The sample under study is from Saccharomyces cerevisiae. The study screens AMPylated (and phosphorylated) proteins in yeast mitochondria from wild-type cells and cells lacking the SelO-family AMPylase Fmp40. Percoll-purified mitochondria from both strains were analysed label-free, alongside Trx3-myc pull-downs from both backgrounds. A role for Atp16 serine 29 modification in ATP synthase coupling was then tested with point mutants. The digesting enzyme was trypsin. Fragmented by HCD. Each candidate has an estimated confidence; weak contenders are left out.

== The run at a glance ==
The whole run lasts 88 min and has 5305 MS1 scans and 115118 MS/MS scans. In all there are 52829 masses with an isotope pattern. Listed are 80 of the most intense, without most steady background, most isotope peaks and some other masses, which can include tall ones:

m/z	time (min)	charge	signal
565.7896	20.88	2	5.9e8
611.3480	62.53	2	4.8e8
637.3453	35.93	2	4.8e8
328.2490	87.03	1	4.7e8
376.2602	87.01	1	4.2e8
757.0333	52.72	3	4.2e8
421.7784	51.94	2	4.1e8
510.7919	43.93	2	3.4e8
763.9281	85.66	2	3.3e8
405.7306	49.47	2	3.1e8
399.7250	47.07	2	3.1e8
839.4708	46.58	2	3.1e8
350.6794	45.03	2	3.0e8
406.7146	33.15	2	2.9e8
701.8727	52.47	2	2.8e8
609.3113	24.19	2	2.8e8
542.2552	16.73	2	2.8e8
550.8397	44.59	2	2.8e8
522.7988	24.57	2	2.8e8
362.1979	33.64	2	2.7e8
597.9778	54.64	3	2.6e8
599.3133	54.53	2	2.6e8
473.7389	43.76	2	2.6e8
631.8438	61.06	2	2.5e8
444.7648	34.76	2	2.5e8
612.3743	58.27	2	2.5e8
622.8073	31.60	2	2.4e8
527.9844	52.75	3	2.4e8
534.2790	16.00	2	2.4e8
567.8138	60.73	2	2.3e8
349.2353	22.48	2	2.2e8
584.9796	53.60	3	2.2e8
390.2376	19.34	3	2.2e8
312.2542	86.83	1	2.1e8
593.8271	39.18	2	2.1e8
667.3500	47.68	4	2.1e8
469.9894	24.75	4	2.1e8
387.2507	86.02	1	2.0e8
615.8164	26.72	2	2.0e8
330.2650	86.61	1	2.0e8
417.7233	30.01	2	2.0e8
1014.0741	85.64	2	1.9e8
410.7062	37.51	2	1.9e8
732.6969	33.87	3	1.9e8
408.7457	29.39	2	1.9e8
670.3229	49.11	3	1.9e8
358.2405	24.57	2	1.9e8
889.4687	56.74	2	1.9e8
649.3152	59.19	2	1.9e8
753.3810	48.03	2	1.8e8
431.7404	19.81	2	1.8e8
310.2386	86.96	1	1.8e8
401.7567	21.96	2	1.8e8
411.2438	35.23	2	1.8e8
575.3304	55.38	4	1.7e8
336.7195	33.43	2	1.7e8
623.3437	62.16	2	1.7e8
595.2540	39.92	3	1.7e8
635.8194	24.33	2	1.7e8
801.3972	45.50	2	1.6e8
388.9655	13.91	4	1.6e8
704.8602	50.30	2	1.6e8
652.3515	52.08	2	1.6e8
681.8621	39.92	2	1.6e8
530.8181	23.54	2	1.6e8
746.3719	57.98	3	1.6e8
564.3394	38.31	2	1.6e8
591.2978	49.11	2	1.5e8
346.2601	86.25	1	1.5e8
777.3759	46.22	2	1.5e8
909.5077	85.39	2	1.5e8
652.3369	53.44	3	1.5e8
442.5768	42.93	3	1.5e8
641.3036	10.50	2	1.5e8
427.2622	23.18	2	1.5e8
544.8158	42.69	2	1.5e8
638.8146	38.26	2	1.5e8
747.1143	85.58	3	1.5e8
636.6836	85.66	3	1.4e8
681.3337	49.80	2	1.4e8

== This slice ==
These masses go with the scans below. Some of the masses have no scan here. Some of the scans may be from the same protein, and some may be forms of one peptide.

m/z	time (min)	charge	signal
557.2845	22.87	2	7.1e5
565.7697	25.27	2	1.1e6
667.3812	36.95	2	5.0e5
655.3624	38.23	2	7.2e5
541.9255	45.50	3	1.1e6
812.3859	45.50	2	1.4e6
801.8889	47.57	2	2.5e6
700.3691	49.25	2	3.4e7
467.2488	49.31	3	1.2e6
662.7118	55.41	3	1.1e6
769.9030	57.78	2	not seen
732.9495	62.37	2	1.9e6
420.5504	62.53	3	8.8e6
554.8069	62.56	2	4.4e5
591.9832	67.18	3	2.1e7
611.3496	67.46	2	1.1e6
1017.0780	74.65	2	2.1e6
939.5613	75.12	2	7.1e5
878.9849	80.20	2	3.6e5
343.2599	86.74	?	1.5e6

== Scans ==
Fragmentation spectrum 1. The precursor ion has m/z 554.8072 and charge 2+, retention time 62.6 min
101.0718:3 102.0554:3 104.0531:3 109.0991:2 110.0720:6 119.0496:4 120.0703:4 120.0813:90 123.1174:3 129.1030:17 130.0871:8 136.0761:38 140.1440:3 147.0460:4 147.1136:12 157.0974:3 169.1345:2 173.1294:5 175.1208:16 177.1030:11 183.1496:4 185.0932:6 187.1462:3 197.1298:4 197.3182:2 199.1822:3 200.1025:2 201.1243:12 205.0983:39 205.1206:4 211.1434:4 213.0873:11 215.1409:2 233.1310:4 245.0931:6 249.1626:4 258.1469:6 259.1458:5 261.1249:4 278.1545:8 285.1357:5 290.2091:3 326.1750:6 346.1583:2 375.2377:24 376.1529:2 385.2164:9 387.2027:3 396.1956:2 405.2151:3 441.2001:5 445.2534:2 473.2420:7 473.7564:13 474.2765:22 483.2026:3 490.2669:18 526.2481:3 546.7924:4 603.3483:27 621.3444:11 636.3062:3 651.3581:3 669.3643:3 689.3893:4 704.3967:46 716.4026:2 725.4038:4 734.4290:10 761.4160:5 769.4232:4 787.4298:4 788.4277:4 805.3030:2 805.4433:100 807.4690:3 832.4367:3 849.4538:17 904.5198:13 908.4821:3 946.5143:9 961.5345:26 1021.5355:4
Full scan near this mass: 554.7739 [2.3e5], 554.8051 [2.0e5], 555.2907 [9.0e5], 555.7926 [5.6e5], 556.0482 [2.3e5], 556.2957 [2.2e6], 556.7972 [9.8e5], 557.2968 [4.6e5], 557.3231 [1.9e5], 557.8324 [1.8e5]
Best hit: FGVTTLDSIR (very high)
Matched peaks: 175.1208 (y_1), 375.2377 (y_3), 490.2669 (y_4), 603.3483 (y_5), 704.3967 (y_6), 805.4433 (y_7), 904.5198 (y_8), 961.5345 (y_9), 205.0983 (b_2), 405.2151 (b_4), 473.2420 (y_4-NH3), 787.4298 (y_7-H2O), 788.4277 (y_7-NH3), 387.2027 (b_4-H2O), 177.1030 (a_2), 129.1030 (int GV-CO), 157.0974 (int GV), 173.1294 (int VT-CO), 187.1462 (int TL-CO), 197.1298 (int TL-H2O), 201.1243 (int VT), 215.1409 (int TL), 258.1469 (int GVT), 120.0813 (imm. F)

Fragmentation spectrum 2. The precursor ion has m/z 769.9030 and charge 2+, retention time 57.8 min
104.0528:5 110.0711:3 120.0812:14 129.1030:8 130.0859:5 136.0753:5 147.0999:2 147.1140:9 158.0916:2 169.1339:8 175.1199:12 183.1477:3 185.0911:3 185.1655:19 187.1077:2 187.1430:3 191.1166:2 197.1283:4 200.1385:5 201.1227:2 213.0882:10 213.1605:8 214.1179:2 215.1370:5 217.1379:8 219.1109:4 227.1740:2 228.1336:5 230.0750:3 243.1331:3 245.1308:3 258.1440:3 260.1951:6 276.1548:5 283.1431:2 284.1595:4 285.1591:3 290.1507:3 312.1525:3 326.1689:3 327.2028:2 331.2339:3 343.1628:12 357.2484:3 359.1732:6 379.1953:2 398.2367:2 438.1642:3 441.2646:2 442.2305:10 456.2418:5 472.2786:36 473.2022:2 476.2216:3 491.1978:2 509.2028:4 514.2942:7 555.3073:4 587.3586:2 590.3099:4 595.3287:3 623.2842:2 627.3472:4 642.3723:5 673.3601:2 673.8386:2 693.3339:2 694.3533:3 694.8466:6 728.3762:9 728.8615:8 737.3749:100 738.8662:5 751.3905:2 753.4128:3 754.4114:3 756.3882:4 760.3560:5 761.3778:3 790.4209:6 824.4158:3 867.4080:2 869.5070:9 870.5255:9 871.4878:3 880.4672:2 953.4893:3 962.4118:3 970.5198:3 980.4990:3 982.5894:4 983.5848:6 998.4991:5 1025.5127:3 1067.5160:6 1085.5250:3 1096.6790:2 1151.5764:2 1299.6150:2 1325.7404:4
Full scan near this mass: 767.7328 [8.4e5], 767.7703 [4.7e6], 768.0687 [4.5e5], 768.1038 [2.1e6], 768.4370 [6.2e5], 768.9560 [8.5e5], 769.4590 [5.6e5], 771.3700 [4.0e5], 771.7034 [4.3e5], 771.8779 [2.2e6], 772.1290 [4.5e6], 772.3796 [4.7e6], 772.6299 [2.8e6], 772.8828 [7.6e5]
Best hit: LMNINYSLTNDLK (high)
Matched peaks: 147.1140 (y_1), 260.1951 (y_2), 590.3099 (y_5), 790.4209 (y_7), 953.4893 (y_8), 245.1308 (b_2), 359.1732 (b_3), 129.1030 (y_1-H2O), 130.0859 (y_1-NH3), 217.1379 (a_2), 761.3778 (prec-NH3++), 104.0528 (imm. M), 136.0753 (imm. Y)
Apparently also in the isolation window: VINDLIVQGIPVEK/2 at m/z 768.96, with 213.1605 (b_2), 276.1548 (y_2), 327.2028 (b_3), 442.2305 (b_4), 555.3073 (b_5), 869.5070 (y_8), 982.5894 (y_9)

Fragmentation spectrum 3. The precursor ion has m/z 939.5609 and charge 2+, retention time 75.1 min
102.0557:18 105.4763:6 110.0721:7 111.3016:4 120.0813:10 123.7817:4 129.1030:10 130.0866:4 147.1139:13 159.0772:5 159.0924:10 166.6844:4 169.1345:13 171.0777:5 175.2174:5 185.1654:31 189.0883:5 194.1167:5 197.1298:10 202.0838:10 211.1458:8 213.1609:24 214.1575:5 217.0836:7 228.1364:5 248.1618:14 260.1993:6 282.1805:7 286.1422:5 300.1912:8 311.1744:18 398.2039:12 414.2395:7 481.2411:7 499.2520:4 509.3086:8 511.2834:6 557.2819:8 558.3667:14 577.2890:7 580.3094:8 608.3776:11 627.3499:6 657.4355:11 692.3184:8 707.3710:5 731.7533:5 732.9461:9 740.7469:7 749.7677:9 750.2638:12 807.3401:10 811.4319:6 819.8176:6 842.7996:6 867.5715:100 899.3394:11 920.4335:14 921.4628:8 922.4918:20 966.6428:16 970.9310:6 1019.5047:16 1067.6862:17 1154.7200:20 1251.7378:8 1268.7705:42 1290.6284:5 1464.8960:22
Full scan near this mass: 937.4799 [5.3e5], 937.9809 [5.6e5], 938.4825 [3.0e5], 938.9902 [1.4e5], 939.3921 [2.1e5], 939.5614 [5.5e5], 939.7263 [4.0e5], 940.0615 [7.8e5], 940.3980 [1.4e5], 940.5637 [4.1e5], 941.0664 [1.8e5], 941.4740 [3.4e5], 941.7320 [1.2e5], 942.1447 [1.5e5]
Best hit: VISNPVNSTVPIVAQVLK (very high)
Matched peaks: 147.1139 (y_1), 260.1993 (y_2), 558.3667 (y_5), 657.4355 (y_6), 867.5715 (y_8), 966.6428 (y_9), 1067.6862 (y_10), 1154.7200 (y_11), 1268.7705 (y_12), 1464.8960 (y_14), 732.9461 (y_14++), 213.1609 (b_2), 300.1912 (b_3), 414.2395 (b_4), 511.2834 (b_5), 811.4319 (b_8), 129.1030 (y_1-H2O), 130.0866 (y_1-NH3), 1251.7378 (y_12-NH3), 282.1805 (b_3-H2O), 707.3710 (b_7-NH3), 185.1654 (a_2), 169.1345 (int PV-CO), 171.0777 (int ST-H2O), 189.0883 (int ST), 197.1298 (int PV), 202.0838 (int SN), 211.1458 (int PI), 228.1364 (int QV), 311.1744 (int NPV), 398.2039 (int SNPV), 499.2520 (int PVNST), 509.3086 (int PIVAQ), 608.3776 (int PIVAQV)

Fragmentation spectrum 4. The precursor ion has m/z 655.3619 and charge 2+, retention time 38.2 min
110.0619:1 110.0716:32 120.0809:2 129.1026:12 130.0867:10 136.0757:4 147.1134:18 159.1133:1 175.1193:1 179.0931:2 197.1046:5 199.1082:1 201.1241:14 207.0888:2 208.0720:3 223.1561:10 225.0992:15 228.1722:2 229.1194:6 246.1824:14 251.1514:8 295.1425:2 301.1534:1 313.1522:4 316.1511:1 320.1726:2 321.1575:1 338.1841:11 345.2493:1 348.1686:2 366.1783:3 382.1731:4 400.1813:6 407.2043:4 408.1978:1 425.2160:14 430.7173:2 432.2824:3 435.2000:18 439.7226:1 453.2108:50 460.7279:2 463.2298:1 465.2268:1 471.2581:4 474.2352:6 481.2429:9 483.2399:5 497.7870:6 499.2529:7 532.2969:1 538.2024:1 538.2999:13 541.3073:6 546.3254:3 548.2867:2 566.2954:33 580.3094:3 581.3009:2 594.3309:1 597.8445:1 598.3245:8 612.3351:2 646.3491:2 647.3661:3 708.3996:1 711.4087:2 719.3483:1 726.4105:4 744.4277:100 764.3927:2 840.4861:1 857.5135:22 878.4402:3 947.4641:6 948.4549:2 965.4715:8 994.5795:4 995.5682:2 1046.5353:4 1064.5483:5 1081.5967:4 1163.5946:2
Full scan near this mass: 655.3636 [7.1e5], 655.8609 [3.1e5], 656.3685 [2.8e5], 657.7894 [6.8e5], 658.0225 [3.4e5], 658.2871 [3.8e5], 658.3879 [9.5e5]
Best hit: DLSHIPTNSVVK (very high)
Matched peaks: 147.1134 (y_1), 246.1824 (y_2), 345.2493 (y_3), 432.2824 (y_4), 546.3254 (y_5), 647.3661 (y_6), 744.4277 (y_7), 857.5135 (y_8), 994.5795 (y_9), 497.7870 (y_9++), 1081.5967 (y_10), 541.3073 (y_10++), 597.8445 (y_11++), 229.1194 (b_2), 316.1511 (b_3), 453.2108 (b_4), 566.2954 (b_5), 764.3927 (b_7), 878.4402 (b_8), 439.7226 (b_8++), 965.4715 (b_9), 483.2399 (b_9++), 1064.5483 (b_10), 129.1026 (y_1-H2O), 130.0867 (y_1-NH3), 228.1722 (y_2-H2O), 726.4105 (y_7-H2O), 840.4861 (y_8-NH3), 532.2969 (y_10-H2O++), 435.2000 (b_4-H2O), 548.2867 (b_5-H2O), 430.7173 (b_8-H2O++), 947.4641 (b_9-H2O), 948.4549 (b_9-NH3), 474.2352 (b_9-H2O++), 1046.5353 (b_10-H2O), 201.1241 (a_2), 425.2160 (a_4), 538.2999 (a_5), 646.3491 (prec-H2O++), 197.1046 (int SH-CO), 199.1082 (int PT), 207.0888 (int SH-H2O), 223.1561 (int HI-CO), 225.0992 (int SH), 251.1514 (int HI), 295.1425 (int PTN-H2O), 301.1534 (int NSV), 313.1522 (int PTN), 320.1726 (int LSH-H2O), 338.1841 (int LSH), 400.1813 (int PTNS), 499.2529 (int PTNSV), 598.3245 (int PTNSVV), 110.0716 (imm. H)

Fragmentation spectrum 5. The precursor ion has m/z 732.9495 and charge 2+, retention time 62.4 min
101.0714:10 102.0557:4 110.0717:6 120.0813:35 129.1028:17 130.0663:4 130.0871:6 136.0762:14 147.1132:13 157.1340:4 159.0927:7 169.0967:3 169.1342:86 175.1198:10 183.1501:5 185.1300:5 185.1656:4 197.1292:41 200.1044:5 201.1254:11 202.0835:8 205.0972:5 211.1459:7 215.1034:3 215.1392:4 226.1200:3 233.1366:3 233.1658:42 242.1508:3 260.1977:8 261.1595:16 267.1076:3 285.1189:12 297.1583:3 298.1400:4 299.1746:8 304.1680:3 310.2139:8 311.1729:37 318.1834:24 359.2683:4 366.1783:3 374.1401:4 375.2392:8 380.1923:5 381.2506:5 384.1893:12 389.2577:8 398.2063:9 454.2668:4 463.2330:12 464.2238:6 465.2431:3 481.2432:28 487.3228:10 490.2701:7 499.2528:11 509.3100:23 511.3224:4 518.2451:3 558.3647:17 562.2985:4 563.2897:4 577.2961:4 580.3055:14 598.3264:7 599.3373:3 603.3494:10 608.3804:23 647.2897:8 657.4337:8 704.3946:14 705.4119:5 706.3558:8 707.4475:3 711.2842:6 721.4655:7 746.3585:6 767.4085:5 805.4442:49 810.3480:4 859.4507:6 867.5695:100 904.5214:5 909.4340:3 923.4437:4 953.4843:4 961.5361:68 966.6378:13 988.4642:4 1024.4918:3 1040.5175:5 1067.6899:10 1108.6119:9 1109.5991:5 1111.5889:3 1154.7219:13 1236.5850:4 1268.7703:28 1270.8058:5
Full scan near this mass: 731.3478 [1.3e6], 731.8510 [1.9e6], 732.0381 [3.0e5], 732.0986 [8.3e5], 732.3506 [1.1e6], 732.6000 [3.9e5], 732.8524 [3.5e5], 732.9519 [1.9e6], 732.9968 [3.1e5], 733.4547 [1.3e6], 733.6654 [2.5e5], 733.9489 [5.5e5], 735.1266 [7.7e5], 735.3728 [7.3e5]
Compared with scan 3, this peptide measures about 413.22 Da lighter. Recurring here: that scan's y_2, y_5, y_6, y_8, y_9, y_10, y_11 and y_12. Moved by the same mass: that scan's b_8 to 398.2063 (b_4 here).
Best hit: PVNSTVPIVAQVLK (very high)
Matched peaks: 147.1132 (y_1), 260.1977 (y_2), 359.2683 (y_3), 487.3228 (y_4), 558.3647 (y_5), 657.4337 (y_6), 867.5695 (y_8), 966.6378 (y_9), 1067.6899 (y_10), 1154.7219 (y_11), 1268.7703 (y_12), 197.1292 (b_2), 311.1729 (b_3), 398.2063 (b_4), 499.2528 (b_5), 598.3264 (b_6), 129.1028 (y_1-H2O), 130.0871 (y_1-NH3), 380.1923 (b_4-H2O), 481.2432 (b_5-H2O), 580.3055 (b_6-H2O), 961.5361 (b_10-NH3), 169.1342 (a_2), 183.1501 (int PI-CO), 200.1044 (int AQ), 201.1254 (int TV), 202.0835 (int NS), 211.1459 (int PI), 299.1746 (int VAQ), 310.2139 (int VPI), 381.2506 (int PIVA), 509.3100 (int PIVAQ), 608.3804 (int PIVAQV), 101.0714 (imm. Q)

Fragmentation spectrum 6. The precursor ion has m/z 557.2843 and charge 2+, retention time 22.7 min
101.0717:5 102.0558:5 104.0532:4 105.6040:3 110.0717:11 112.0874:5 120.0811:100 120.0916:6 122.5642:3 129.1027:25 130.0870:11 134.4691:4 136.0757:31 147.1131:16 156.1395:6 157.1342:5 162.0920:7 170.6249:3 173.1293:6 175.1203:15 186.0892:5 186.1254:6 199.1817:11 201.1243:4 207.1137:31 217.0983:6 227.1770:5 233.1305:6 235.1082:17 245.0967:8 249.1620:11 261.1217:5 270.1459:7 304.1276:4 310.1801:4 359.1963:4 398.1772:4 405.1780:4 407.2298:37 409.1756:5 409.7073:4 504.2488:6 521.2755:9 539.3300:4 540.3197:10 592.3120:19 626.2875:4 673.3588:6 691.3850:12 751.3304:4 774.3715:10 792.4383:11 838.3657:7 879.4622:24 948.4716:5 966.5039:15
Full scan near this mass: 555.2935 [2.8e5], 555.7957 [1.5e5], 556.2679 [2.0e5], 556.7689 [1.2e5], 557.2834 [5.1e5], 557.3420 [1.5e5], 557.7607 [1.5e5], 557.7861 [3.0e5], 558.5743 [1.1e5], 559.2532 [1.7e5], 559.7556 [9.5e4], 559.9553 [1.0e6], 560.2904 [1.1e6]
Best hit: FSSTVANPYK (very high)
Matched peaks: 147.1131 (y_1), 310.1801 (y_2), 407.2298 (y_3), 521.2755 (y_4), 592.3120 (y_5), 691.3850 (y_6), 792.4383 (y_7), 879.4622 (y_8), 966.5039 (y_9), 235.1082 (b_2), 129.1027 (y_1-H2O), 130.0870 (y_1-NH3), 948.4716 (y_9-H2O), 217.0983 (b_2-H2O), 304.1276 (b_3-H2O), 405.1780 (b_4-H2O), 504.2488 (b_5-H2O), 207.1137 (a_2), 173.1293 (int TV-CO), 186.0892 (int AN), 201.1243 (int TV), 359.1963 (int STVA), 120.0811 (imm. F), 136.0757 (imm. Y)

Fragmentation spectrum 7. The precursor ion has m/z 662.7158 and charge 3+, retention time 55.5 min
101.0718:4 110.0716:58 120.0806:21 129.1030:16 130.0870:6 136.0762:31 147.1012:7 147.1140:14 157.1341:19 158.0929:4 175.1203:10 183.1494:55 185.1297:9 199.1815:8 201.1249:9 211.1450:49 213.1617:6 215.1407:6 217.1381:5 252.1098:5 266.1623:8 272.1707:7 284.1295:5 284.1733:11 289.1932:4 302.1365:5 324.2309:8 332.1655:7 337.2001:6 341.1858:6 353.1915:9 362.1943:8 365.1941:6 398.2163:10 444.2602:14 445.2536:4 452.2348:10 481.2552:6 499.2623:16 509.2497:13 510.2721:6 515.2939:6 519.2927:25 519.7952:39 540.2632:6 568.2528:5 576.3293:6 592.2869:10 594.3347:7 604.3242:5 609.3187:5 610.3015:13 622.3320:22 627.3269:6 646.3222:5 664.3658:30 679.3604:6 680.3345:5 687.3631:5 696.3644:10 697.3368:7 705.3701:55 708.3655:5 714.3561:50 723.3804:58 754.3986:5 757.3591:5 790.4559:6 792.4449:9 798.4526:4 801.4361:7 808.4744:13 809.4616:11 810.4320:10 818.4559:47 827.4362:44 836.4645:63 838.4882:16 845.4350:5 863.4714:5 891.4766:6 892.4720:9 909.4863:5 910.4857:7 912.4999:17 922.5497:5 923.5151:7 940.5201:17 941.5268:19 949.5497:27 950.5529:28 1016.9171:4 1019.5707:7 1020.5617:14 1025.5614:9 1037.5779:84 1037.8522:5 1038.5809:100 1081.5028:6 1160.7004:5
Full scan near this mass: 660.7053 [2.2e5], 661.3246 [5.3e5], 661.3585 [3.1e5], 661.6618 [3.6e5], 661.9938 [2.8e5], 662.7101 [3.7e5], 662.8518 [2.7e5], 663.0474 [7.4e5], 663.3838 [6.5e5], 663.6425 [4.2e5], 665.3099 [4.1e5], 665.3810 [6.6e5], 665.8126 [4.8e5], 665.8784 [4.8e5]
Best hit: IGGHSGITIIPLISQTNHK (very high)
Matched peaks: 147.1140 (y_1), 284.1733 (y_2), 398.2163 (y_3), 499.2623 (y_4), 627.3269 (y_5), 714.3561 (y_6), 827.4362 (y_7), 940.5201 (y_8), 1037.5779 (y_9), 519.2927 (y_9++), 365.1941 (b_4), 509.2497 (b_6), 622.3320 (b_7), 723.3804 (b_8), 362.1943 (b_8++), 836.4645 (b_9), 949.5497 (b_10), 129.1030 (y_1-H2O), 130.0870 (y_1-NH3), 266.1623 (y_2-H2O), 481.2552 (y_4-H2O), 609.3187 (y_5-H2O), 610.3015 (y_5-NH3), 697.3368 (y_6-NH3), 1019.5707 (y_9-H2O), 1020.5617 (y_9-NH3), 604.3242 (b_7-H2O), 705.3701 (b_8-H2O), 353.1915 (b_8-H2O++), 818.4559 (b_9-H2O), 337.2001 (a_4), 594.3347 (a_7), 808.4744 (a_9), 183.1494 (int IP-CO), 201.1249 (int IS), 211.1450 (int IP), 215.1407 (int IT), 252.1098 (int NH), 324.2309 (int IIP), 101.0718 (imm. Q), 110.0716 (imm. H), 941.5268 (y_8 13C), 950.5529 (b_10 13C), 1038.5809 (y_9 13C)

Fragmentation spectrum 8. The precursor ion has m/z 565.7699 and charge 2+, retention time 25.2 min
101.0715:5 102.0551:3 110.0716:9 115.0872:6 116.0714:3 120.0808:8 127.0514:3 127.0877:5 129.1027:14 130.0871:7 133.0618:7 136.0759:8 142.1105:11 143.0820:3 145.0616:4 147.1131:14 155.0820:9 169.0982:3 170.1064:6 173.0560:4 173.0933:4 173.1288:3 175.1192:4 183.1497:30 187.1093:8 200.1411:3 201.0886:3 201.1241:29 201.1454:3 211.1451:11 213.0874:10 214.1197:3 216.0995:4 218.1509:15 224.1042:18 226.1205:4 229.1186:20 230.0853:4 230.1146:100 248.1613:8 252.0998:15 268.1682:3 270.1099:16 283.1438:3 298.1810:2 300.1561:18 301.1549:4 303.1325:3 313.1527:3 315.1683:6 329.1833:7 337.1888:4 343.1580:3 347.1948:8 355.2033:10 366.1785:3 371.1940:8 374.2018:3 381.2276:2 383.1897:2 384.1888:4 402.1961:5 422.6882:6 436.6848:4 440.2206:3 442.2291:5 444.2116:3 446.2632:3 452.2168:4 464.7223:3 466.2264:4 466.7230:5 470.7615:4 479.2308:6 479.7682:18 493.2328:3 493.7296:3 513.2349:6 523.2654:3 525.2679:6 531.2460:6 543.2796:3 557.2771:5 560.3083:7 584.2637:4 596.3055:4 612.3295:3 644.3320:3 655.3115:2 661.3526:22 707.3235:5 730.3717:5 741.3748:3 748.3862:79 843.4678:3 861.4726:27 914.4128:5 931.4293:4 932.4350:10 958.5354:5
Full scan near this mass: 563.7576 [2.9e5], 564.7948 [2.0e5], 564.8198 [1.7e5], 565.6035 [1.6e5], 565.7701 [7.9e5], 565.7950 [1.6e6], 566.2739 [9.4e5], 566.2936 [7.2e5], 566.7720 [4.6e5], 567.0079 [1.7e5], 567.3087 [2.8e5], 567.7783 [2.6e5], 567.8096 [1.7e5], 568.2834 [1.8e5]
Best hit: DLAAATAESAPN (very high)
Matched peaks: 133.0618 (y_1), 230.1146 (y_2), 301.1549 (y_3), 229.1186 (b_2), 300.1561 (b_3), 371.1940 (b_4), 442.2291 (b_5), 543.2796 (b_6), 213.0874 (y_2-NH3), 283.1438 (y_3-H2O), 525.2679 (b_6-H2O), 596.3055 (b_7-H2O), 201.1241 (a_2), 214.1197 (int AAA), 315.1683 (int AAAT), 102.0551 (imm. E)

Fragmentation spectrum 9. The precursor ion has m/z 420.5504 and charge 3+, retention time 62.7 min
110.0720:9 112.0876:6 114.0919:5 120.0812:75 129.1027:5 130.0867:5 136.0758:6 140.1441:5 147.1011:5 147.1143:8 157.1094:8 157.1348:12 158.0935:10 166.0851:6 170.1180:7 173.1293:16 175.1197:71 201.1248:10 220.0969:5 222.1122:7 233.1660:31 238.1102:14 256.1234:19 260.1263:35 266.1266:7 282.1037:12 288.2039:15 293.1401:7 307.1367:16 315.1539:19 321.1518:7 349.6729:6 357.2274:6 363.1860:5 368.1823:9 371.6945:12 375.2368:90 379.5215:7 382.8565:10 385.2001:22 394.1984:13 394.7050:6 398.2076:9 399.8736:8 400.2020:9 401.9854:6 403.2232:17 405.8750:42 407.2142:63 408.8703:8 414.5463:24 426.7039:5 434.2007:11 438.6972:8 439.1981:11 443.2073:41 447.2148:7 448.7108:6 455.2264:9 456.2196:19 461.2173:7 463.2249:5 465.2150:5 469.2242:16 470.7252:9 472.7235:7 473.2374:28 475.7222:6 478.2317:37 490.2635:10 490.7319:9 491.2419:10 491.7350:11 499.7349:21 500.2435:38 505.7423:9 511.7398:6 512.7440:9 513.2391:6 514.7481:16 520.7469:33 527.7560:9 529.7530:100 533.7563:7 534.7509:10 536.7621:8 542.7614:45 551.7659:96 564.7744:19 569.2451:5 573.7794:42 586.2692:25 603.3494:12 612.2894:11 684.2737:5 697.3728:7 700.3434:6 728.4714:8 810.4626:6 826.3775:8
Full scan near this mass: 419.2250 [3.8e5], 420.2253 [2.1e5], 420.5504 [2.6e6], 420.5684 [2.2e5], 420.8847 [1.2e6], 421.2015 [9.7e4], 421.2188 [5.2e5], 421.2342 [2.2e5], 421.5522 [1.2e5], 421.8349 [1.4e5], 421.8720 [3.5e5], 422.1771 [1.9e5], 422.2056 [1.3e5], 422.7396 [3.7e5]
Best hit: not identified

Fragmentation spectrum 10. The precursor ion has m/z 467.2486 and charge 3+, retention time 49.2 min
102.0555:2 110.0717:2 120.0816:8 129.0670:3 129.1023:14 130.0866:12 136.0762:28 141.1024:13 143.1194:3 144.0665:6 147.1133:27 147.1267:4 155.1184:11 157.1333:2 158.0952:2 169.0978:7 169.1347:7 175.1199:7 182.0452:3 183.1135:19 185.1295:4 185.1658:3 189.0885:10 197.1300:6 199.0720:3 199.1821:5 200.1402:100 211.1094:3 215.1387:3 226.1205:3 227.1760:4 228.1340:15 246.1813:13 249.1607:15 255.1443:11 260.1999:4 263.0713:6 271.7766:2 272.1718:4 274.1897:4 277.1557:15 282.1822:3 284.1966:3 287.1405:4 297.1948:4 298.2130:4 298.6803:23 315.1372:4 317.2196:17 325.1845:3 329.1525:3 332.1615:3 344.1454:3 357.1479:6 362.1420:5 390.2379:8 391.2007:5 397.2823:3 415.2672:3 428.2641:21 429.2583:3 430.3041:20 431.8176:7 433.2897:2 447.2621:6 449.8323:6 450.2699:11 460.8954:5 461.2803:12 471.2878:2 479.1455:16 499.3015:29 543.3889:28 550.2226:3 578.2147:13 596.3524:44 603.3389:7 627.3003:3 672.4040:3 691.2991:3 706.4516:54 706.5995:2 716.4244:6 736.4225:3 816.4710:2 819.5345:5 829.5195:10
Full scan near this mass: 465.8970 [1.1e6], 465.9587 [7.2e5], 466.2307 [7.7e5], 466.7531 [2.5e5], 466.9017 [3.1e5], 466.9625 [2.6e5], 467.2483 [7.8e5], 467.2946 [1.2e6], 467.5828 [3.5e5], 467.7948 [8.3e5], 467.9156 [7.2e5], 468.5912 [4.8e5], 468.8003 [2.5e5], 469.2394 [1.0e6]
Best hit: DTDM(+15.99)VLIPAGVPR (very high)
Matched peaks: 175.1199 (y_1), 272.1718 (y_2), 428.2641 (y_4), 499.3015 (y_5), 596.3524 (y_6), 298.6803 (y_6++), 479.1455 (b_4), 578.2147 (b_5), 691.2991 (b_6), 158.0952 (y_1-NH3), 255.1443 (y_2-NH3), 199.0720 (b_2-H2O), 627.3003 (b_6-CH4SO), 189.0885 (a_2), 550.2226 (a_5), 226.1205 (int PAG), 228.1340 (int AGV), 282.1822 (int IPA), 362.1420 (int DM(+15.99)V)

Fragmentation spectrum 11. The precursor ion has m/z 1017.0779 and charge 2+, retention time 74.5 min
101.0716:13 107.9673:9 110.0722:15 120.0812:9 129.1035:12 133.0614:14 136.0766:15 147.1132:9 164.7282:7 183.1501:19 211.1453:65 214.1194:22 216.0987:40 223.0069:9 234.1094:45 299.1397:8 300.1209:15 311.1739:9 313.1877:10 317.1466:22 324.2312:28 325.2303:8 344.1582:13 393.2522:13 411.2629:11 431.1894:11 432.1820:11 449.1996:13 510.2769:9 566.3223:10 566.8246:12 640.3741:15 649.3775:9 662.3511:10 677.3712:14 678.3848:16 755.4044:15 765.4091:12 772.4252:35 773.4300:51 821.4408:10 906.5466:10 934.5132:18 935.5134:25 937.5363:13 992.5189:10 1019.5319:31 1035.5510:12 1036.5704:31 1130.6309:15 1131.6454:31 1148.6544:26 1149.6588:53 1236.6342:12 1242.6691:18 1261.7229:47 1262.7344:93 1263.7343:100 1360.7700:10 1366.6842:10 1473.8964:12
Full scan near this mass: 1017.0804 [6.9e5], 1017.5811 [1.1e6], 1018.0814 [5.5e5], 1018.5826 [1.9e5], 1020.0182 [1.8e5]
Best hit: VNVIGGHSGITIIPLISQTN (very high)
Matched peaks: 133.0614 (y_1), 234.1094 (y_2), 449.1996 (y_4), 772.4252 (y_7), 214.1194 (b_2), 313.1877 (b_3), 677.3712 (b_7), 821.4408 (b_9), 934.5132 (b_10), 1035.5510 (b_11), 1148.6544 (b_12), 1261.7229 (b_13), 216.0987 (y_2-H2O), 344.1582 (y_3-H2O), 431.1894 (y_4-H2O), 755.4044 (y_7-NH3), 1130.6309 (b_12-H2O), 566.3223 (b_12-NH3++), 649.3775 (a_7), 317.1466 (int SQT), 324.2312 (int IIP), 411.2629 (int PLIS), 101.0716 (imm. Q), 110.0722 (imm. H), 566.8246 (b_12-NH3++ 13C)

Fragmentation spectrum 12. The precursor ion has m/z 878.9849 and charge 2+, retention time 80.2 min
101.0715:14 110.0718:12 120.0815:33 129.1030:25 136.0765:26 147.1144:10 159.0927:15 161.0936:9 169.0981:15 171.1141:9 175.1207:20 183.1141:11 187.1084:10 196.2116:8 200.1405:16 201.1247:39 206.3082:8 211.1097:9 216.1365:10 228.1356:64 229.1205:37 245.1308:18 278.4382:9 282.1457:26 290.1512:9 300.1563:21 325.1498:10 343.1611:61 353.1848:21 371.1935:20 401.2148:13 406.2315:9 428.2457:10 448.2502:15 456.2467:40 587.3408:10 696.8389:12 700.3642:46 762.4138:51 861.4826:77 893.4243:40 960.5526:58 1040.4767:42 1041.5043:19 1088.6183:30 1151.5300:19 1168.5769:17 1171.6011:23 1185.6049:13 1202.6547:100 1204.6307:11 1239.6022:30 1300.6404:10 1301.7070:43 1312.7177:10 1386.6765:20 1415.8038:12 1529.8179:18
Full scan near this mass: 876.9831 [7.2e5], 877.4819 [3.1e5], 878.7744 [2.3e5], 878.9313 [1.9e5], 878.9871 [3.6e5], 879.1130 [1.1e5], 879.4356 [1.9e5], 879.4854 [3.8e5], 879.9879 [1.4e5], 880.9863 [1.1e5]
Best hit: NLDLVNQVVSQVSSVR (very high)
Matched peaks: 175.1207 (y_1), 448.2502 (y_4), 762.4138 (y_7), 861.4826 (y_8), 960.5526 (y_9), 1088.6183 (y_10), 1202.6547 (y_11), 1301.7070 (y_12), 1529.8179 (y_14), 228.1356 (b_2), 343.1611 (b_3), 456.2467 (b_4), 1185.6049 (y_11-NH3), 211.1097 (b_2-NH3), 325.1498 (b_3-H2O), 200.1405 (a_2), 169.0981 (int VS-H2O), 187.1084 (int VS), 201.1247 (int LD-CO), 229.1205 (int LD), 101.0715 (imm. Q)

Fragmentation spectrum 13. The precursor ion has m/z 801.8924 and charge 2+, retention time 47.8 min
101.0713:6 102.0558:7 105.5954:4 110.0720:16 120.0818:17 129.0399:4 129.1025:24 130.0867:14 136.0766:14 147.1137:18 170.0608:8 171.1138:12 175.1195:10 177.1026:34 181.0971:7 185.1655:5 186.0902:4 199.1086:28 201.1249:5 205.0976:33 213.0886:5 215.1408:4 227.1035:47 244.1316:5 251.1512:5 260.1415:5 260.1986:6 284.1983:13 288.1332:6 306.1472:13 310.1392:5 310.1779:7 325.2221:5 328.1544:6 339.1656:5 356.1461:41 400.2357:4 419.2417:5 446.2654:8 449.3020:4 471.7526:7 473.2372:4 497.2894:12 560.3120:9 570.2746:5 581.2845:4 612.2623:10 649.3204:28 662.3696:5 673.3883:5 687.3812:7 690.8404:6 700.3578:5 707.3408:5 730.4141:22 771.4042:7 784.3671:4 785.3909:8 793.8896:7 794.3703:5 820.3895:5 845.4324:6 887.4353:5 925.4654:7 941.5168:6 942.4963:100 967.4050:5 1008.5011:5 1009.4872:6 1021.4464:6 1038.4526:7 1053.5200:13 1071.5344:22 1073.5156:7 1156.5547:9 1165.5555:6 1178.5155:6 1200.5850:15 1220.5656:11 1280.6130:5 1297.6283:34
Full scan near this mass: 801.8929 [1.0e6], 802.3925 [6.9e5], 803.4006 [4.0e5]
Best hit: GFTPEEPDGLNN(+0.98)ALK (high) / GFTPEEPDGLN(+0.98)NALK (very low)
The doubt is over which residue is modified.
Matched peaks (first sequence): 147.1137 (y_1), 260.1986 (y_2), 446.2654 (y_4), 560.3120 (y_5), 673.3883 (y_6), 730.4141 (y_7), 845.4324 (y_8), 942.4963 (y_9), 471.7526 (y_9++), 1071.5344 (y_10), 1200.5850 (y_11), 1297.6283 (y_12), 649.3204 (y_12++), 205.0976 (b_2), 306.1472 (b_3), 129.1025 (y_1-H2O), 130.0867 (y_1-NH3), 925.4654 (y_9-NH3), 1053.5200 (y_10-H2O), 1280.6130 (y_12-NH3), 690.8404 (y_13-H2O++), 288.1332 (b_3-H2O), 177.1026 (a_2), 171.1138 (int GL), 181.0971 (int TP-H2O), 199.1086 (int TP), 213.0886 (int PD), 227.1035 (int PE), 310.1392 (int TPE-H2O), 328.1544 (int TPE), 356.1461 (int PEE), 612.2623 (int PDGLNN(+0.98)), 102.0558 (imm. E), 120.0818 (imm. F)

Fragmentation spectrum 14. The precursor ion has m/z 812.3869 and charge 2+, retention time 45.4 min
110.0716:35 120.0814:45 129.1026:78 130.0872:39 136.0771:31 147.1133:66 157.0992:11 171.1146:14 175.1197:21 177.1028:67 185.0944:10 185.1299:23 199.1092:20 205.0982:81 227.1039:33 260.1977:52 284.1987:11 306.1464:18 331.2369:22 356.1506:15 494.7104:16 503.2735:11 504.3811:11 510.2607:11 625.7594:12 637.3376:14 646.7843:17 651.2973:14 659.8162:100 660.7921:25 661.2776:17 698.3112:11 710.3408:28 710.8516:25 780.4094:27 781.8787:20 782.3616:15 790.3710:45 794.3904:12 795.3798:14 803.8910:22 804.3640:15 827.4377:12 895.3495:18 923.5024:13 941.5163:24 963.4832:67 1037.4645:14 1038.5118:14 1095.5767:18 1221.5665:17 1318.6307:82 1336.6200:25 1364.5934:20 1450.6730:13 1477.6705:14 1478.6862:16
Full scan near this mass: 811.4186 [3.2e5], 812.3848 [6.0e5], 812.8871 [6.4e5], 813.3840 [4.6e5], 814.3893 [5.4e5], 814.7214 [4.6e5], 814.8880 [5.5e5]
Compared with scan 13, this peptide measures about 20.99 Da heavier. Recurring here: that scan's b_2, b_3, y_1 and y_2. Shifted by that mass, divided by the ion's charge: scan 13's y_9 to 963.4832, y_11 to 1221.5665, y_12 to 1318.6307, y_12++ to 659.8162.
Best hit: GFTPEEPDGLNNALK plus a sodium ion in place of a proton (+21.982 Da), site not determined (high)
Matched peaks: 147.1133 (y_1), 260.1977 (y_2), 331.2369 (y_3), 963.4832 (y_9), 1221.5665 (y_11), 1318.6307 (y_12), 659.8162 (y_12++), 710.3408 (y_13++), 205.0982 (b_2), 306.1464 (b_3), 661.2776 (b_6), 895.3495 (b_8), 1364.5934 (b_13), 1477.6705 (b_14), 129.1026 (y_1-H2O), 130.0872 (y_1-NH3), 651.2973 (y_12-NH3++), 177.1028 (a_2), 171.1146 (int GL), 185.1299 (int AL), 199.1092 (int TP), 227.1039 (int PE), 120.0814 (imm. F), 1478.6862 (b_14 13C)

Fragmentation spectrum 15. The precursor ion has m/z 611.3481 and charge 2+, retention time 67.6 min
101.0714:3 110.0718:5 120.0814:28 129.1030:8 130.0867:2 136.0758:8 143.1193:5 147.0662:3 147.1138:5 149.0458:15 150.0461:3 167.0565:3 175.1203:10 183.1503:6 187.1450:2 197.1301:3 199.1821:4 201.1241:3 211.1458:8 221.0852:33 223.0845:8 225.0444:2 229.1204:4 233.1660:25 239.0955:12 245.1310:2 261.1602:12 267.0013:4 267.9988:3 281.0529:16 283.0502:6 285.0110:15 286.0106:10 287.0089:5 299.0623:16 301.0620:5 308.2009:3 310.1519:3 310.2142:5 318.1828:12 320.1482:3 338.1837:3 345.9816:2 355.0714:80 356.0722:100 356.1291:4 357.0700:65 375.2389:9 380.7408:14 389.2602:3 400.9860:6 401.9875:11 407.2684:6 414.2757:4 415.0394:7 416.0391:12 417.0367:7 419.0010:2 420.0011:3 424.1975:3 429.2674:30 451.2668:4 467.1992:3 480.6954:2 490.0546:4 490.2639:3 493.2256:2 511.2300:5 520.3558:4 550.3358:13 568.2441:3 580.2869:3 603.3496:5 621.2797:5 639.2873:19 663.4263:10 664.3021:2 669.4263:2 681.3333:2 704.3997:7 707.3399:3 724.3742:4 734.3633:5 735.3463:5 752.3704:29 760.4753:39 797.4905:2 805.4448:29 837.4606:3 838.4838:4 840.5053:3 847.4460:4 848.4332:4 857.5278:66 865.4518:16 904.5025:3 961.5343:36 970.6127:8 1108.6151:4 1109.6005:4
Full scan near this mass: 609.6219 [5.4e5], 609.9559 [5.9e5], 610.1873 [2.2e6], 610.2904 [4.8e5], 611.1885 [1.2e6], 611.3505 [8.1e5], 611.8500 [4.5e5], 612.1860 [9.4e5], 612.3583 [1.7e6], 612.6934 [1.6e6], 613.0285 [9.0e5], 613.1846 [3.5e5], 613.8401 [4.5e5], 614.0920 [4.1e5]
Against scan 1, this peptide measures about 113.08 Da heavier. Recurring here: that scan's y_1, y_3, y_4, y_5, y_6, y_7, y_8 and y_9. Shifted by that mass: scan 1's b_2 to 318.1828 (b_3 here).
Best hit: LFGVTTLDSIR (very high)
Matched peaks: 175.1203 (y_1), 375.2389 (y_3), 490.2639 (y_4), 603.3496 (y_5), 704.3997 (y_6), 805.4448 (y_7), 904.5025 (y_8), 961.5343 (y_9), 1108.6151 (y_10), 261.1602 (b_2), 318.1828 (b_3), 847.4460 (b_8), 233.1660 (a_2), 120.0814 (imm. F)

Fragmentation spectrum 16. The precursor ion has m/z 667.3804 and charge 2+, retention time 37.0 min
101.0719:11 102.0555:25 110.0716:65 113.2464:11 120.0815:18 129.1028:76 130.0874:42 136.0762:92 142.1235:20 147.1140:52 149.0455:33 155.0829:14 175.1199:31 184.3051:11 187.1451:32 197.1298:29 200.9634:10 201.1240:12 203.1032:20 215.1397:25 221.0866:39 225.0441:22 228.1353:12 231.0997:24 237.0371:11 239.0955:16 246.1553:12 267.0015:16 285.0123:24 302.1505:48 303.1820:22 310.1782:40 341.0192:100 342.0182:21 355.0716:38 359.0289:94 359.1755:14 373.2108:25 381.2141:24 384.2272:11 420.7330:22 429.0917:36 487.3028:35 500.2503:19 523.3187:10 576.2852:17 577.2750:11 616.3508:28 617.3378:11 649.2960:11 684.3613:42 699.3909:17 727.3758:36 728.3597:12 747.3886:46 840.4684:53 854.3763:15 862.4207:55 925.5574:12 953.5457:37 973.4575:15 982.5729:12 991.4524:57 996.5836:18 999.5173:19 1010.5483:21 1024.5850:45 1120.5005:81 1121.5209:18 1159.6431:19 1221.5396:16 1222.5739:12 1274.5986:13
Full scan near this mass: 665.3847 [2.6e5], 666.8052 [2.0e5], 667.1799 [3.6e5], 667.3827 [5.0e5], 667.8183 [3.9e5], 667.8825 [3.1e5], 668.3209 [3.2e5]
Best hit: LRDDQVLLAYK (very high)
Matched peaks: 147.1140 (y_1), 310.1782 (y_2), 381.2141 (y_3), 500.2503 (b_4), 727.3758 (b_6), 840.4684 (b_7), 420.7330 (b_7++), 953.5457 (b_8), 1024.5850 (b_9), 129.1028 (y_1-H2O), 130.0874 (y_1-NH3), 925.5574 (a_8), 996.5836 (a_9), 101.0719 (imm. Q), 136.0762 (imm. Y)
Apparently also in the isolation window: LTEEDMEAIGAR/2 at m/z 667.82, with 175.1199 (y_1), 215.1397 (b_2), 246.1553 (y_2), 303.1820 (y_3), 487.3028 (y_5), 747.3886 (y_7), 991.4524 (y_9), 1120.5005 (y_10)

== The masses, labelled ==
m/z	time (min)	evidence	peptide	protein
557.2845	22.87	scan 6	FSSTVANPYK	MDH1
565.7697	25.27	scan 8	DLAAATAESAPN	MDH1
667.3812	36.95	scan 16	LRDDQVLLAYK	CBP1
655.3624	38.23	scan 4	DLSHIPTNSVVK	MDH1
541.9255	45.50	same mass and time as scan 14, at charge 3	GFTPEEPDGLNNALK + a sodium ion in place of a proton (+21.982 Da) (site open)	MDH1
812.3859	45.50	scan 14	GFTPEEPDGLNNALK, carrying a sodium ion in place of a proton (+21.982 Da) at an undetermined site	MDH1
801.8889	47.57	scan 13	GFTPEEPDGLNN(+0.98)ALK (site uncertain)	MDH1
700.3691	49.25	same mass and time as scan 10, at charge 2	DTDM(+15.99)VLIPAGVPR	MDH1
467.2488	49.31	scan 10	DTDM(+15.99)VLIPAGVPR	MDH1
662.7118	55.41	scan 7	IGGHSGITIIPLISQTNHK	MDH1
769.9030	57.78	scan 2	LMNINYSLTNDLK	CBP1
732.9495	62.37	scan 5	PVNSTVPIVAQVLK	MDH1
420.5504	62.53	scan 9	unlabelled	-
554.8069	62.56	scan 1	FGVTTLDSIR	MDH1
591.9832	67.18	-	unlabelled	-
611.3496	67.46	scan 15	LFGVTTLDSIR	MDH1
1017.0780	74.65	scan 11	VNVIGGHSGITIIPLISQTN	MDH1
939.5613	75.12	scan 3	VISNPVNSTVPIVAQVLK	MDH1
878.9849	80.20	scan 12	NLDLVNQVVSQVSSVR	CBP1
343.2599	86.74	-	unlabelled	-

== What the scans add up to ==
- Scans 1, 3, 4, 5, 6, 7, 8, 10, 11, 13, 14 and 15: 11 peptides of Malate dehydrogenase, mitochondrial (MDH1, P17505). These scans cover residues 10-19, 60-99, 118-129, 134-151, 161-171 and 189-210 of its 334 residues.
- Scans 2, 12 and 16: 3 peptides of Cytochrome B pre-mRNA-processing protein 1 (CBP1, P07252). These scans cover residues 119-134 and 253-276 of its 654 residues.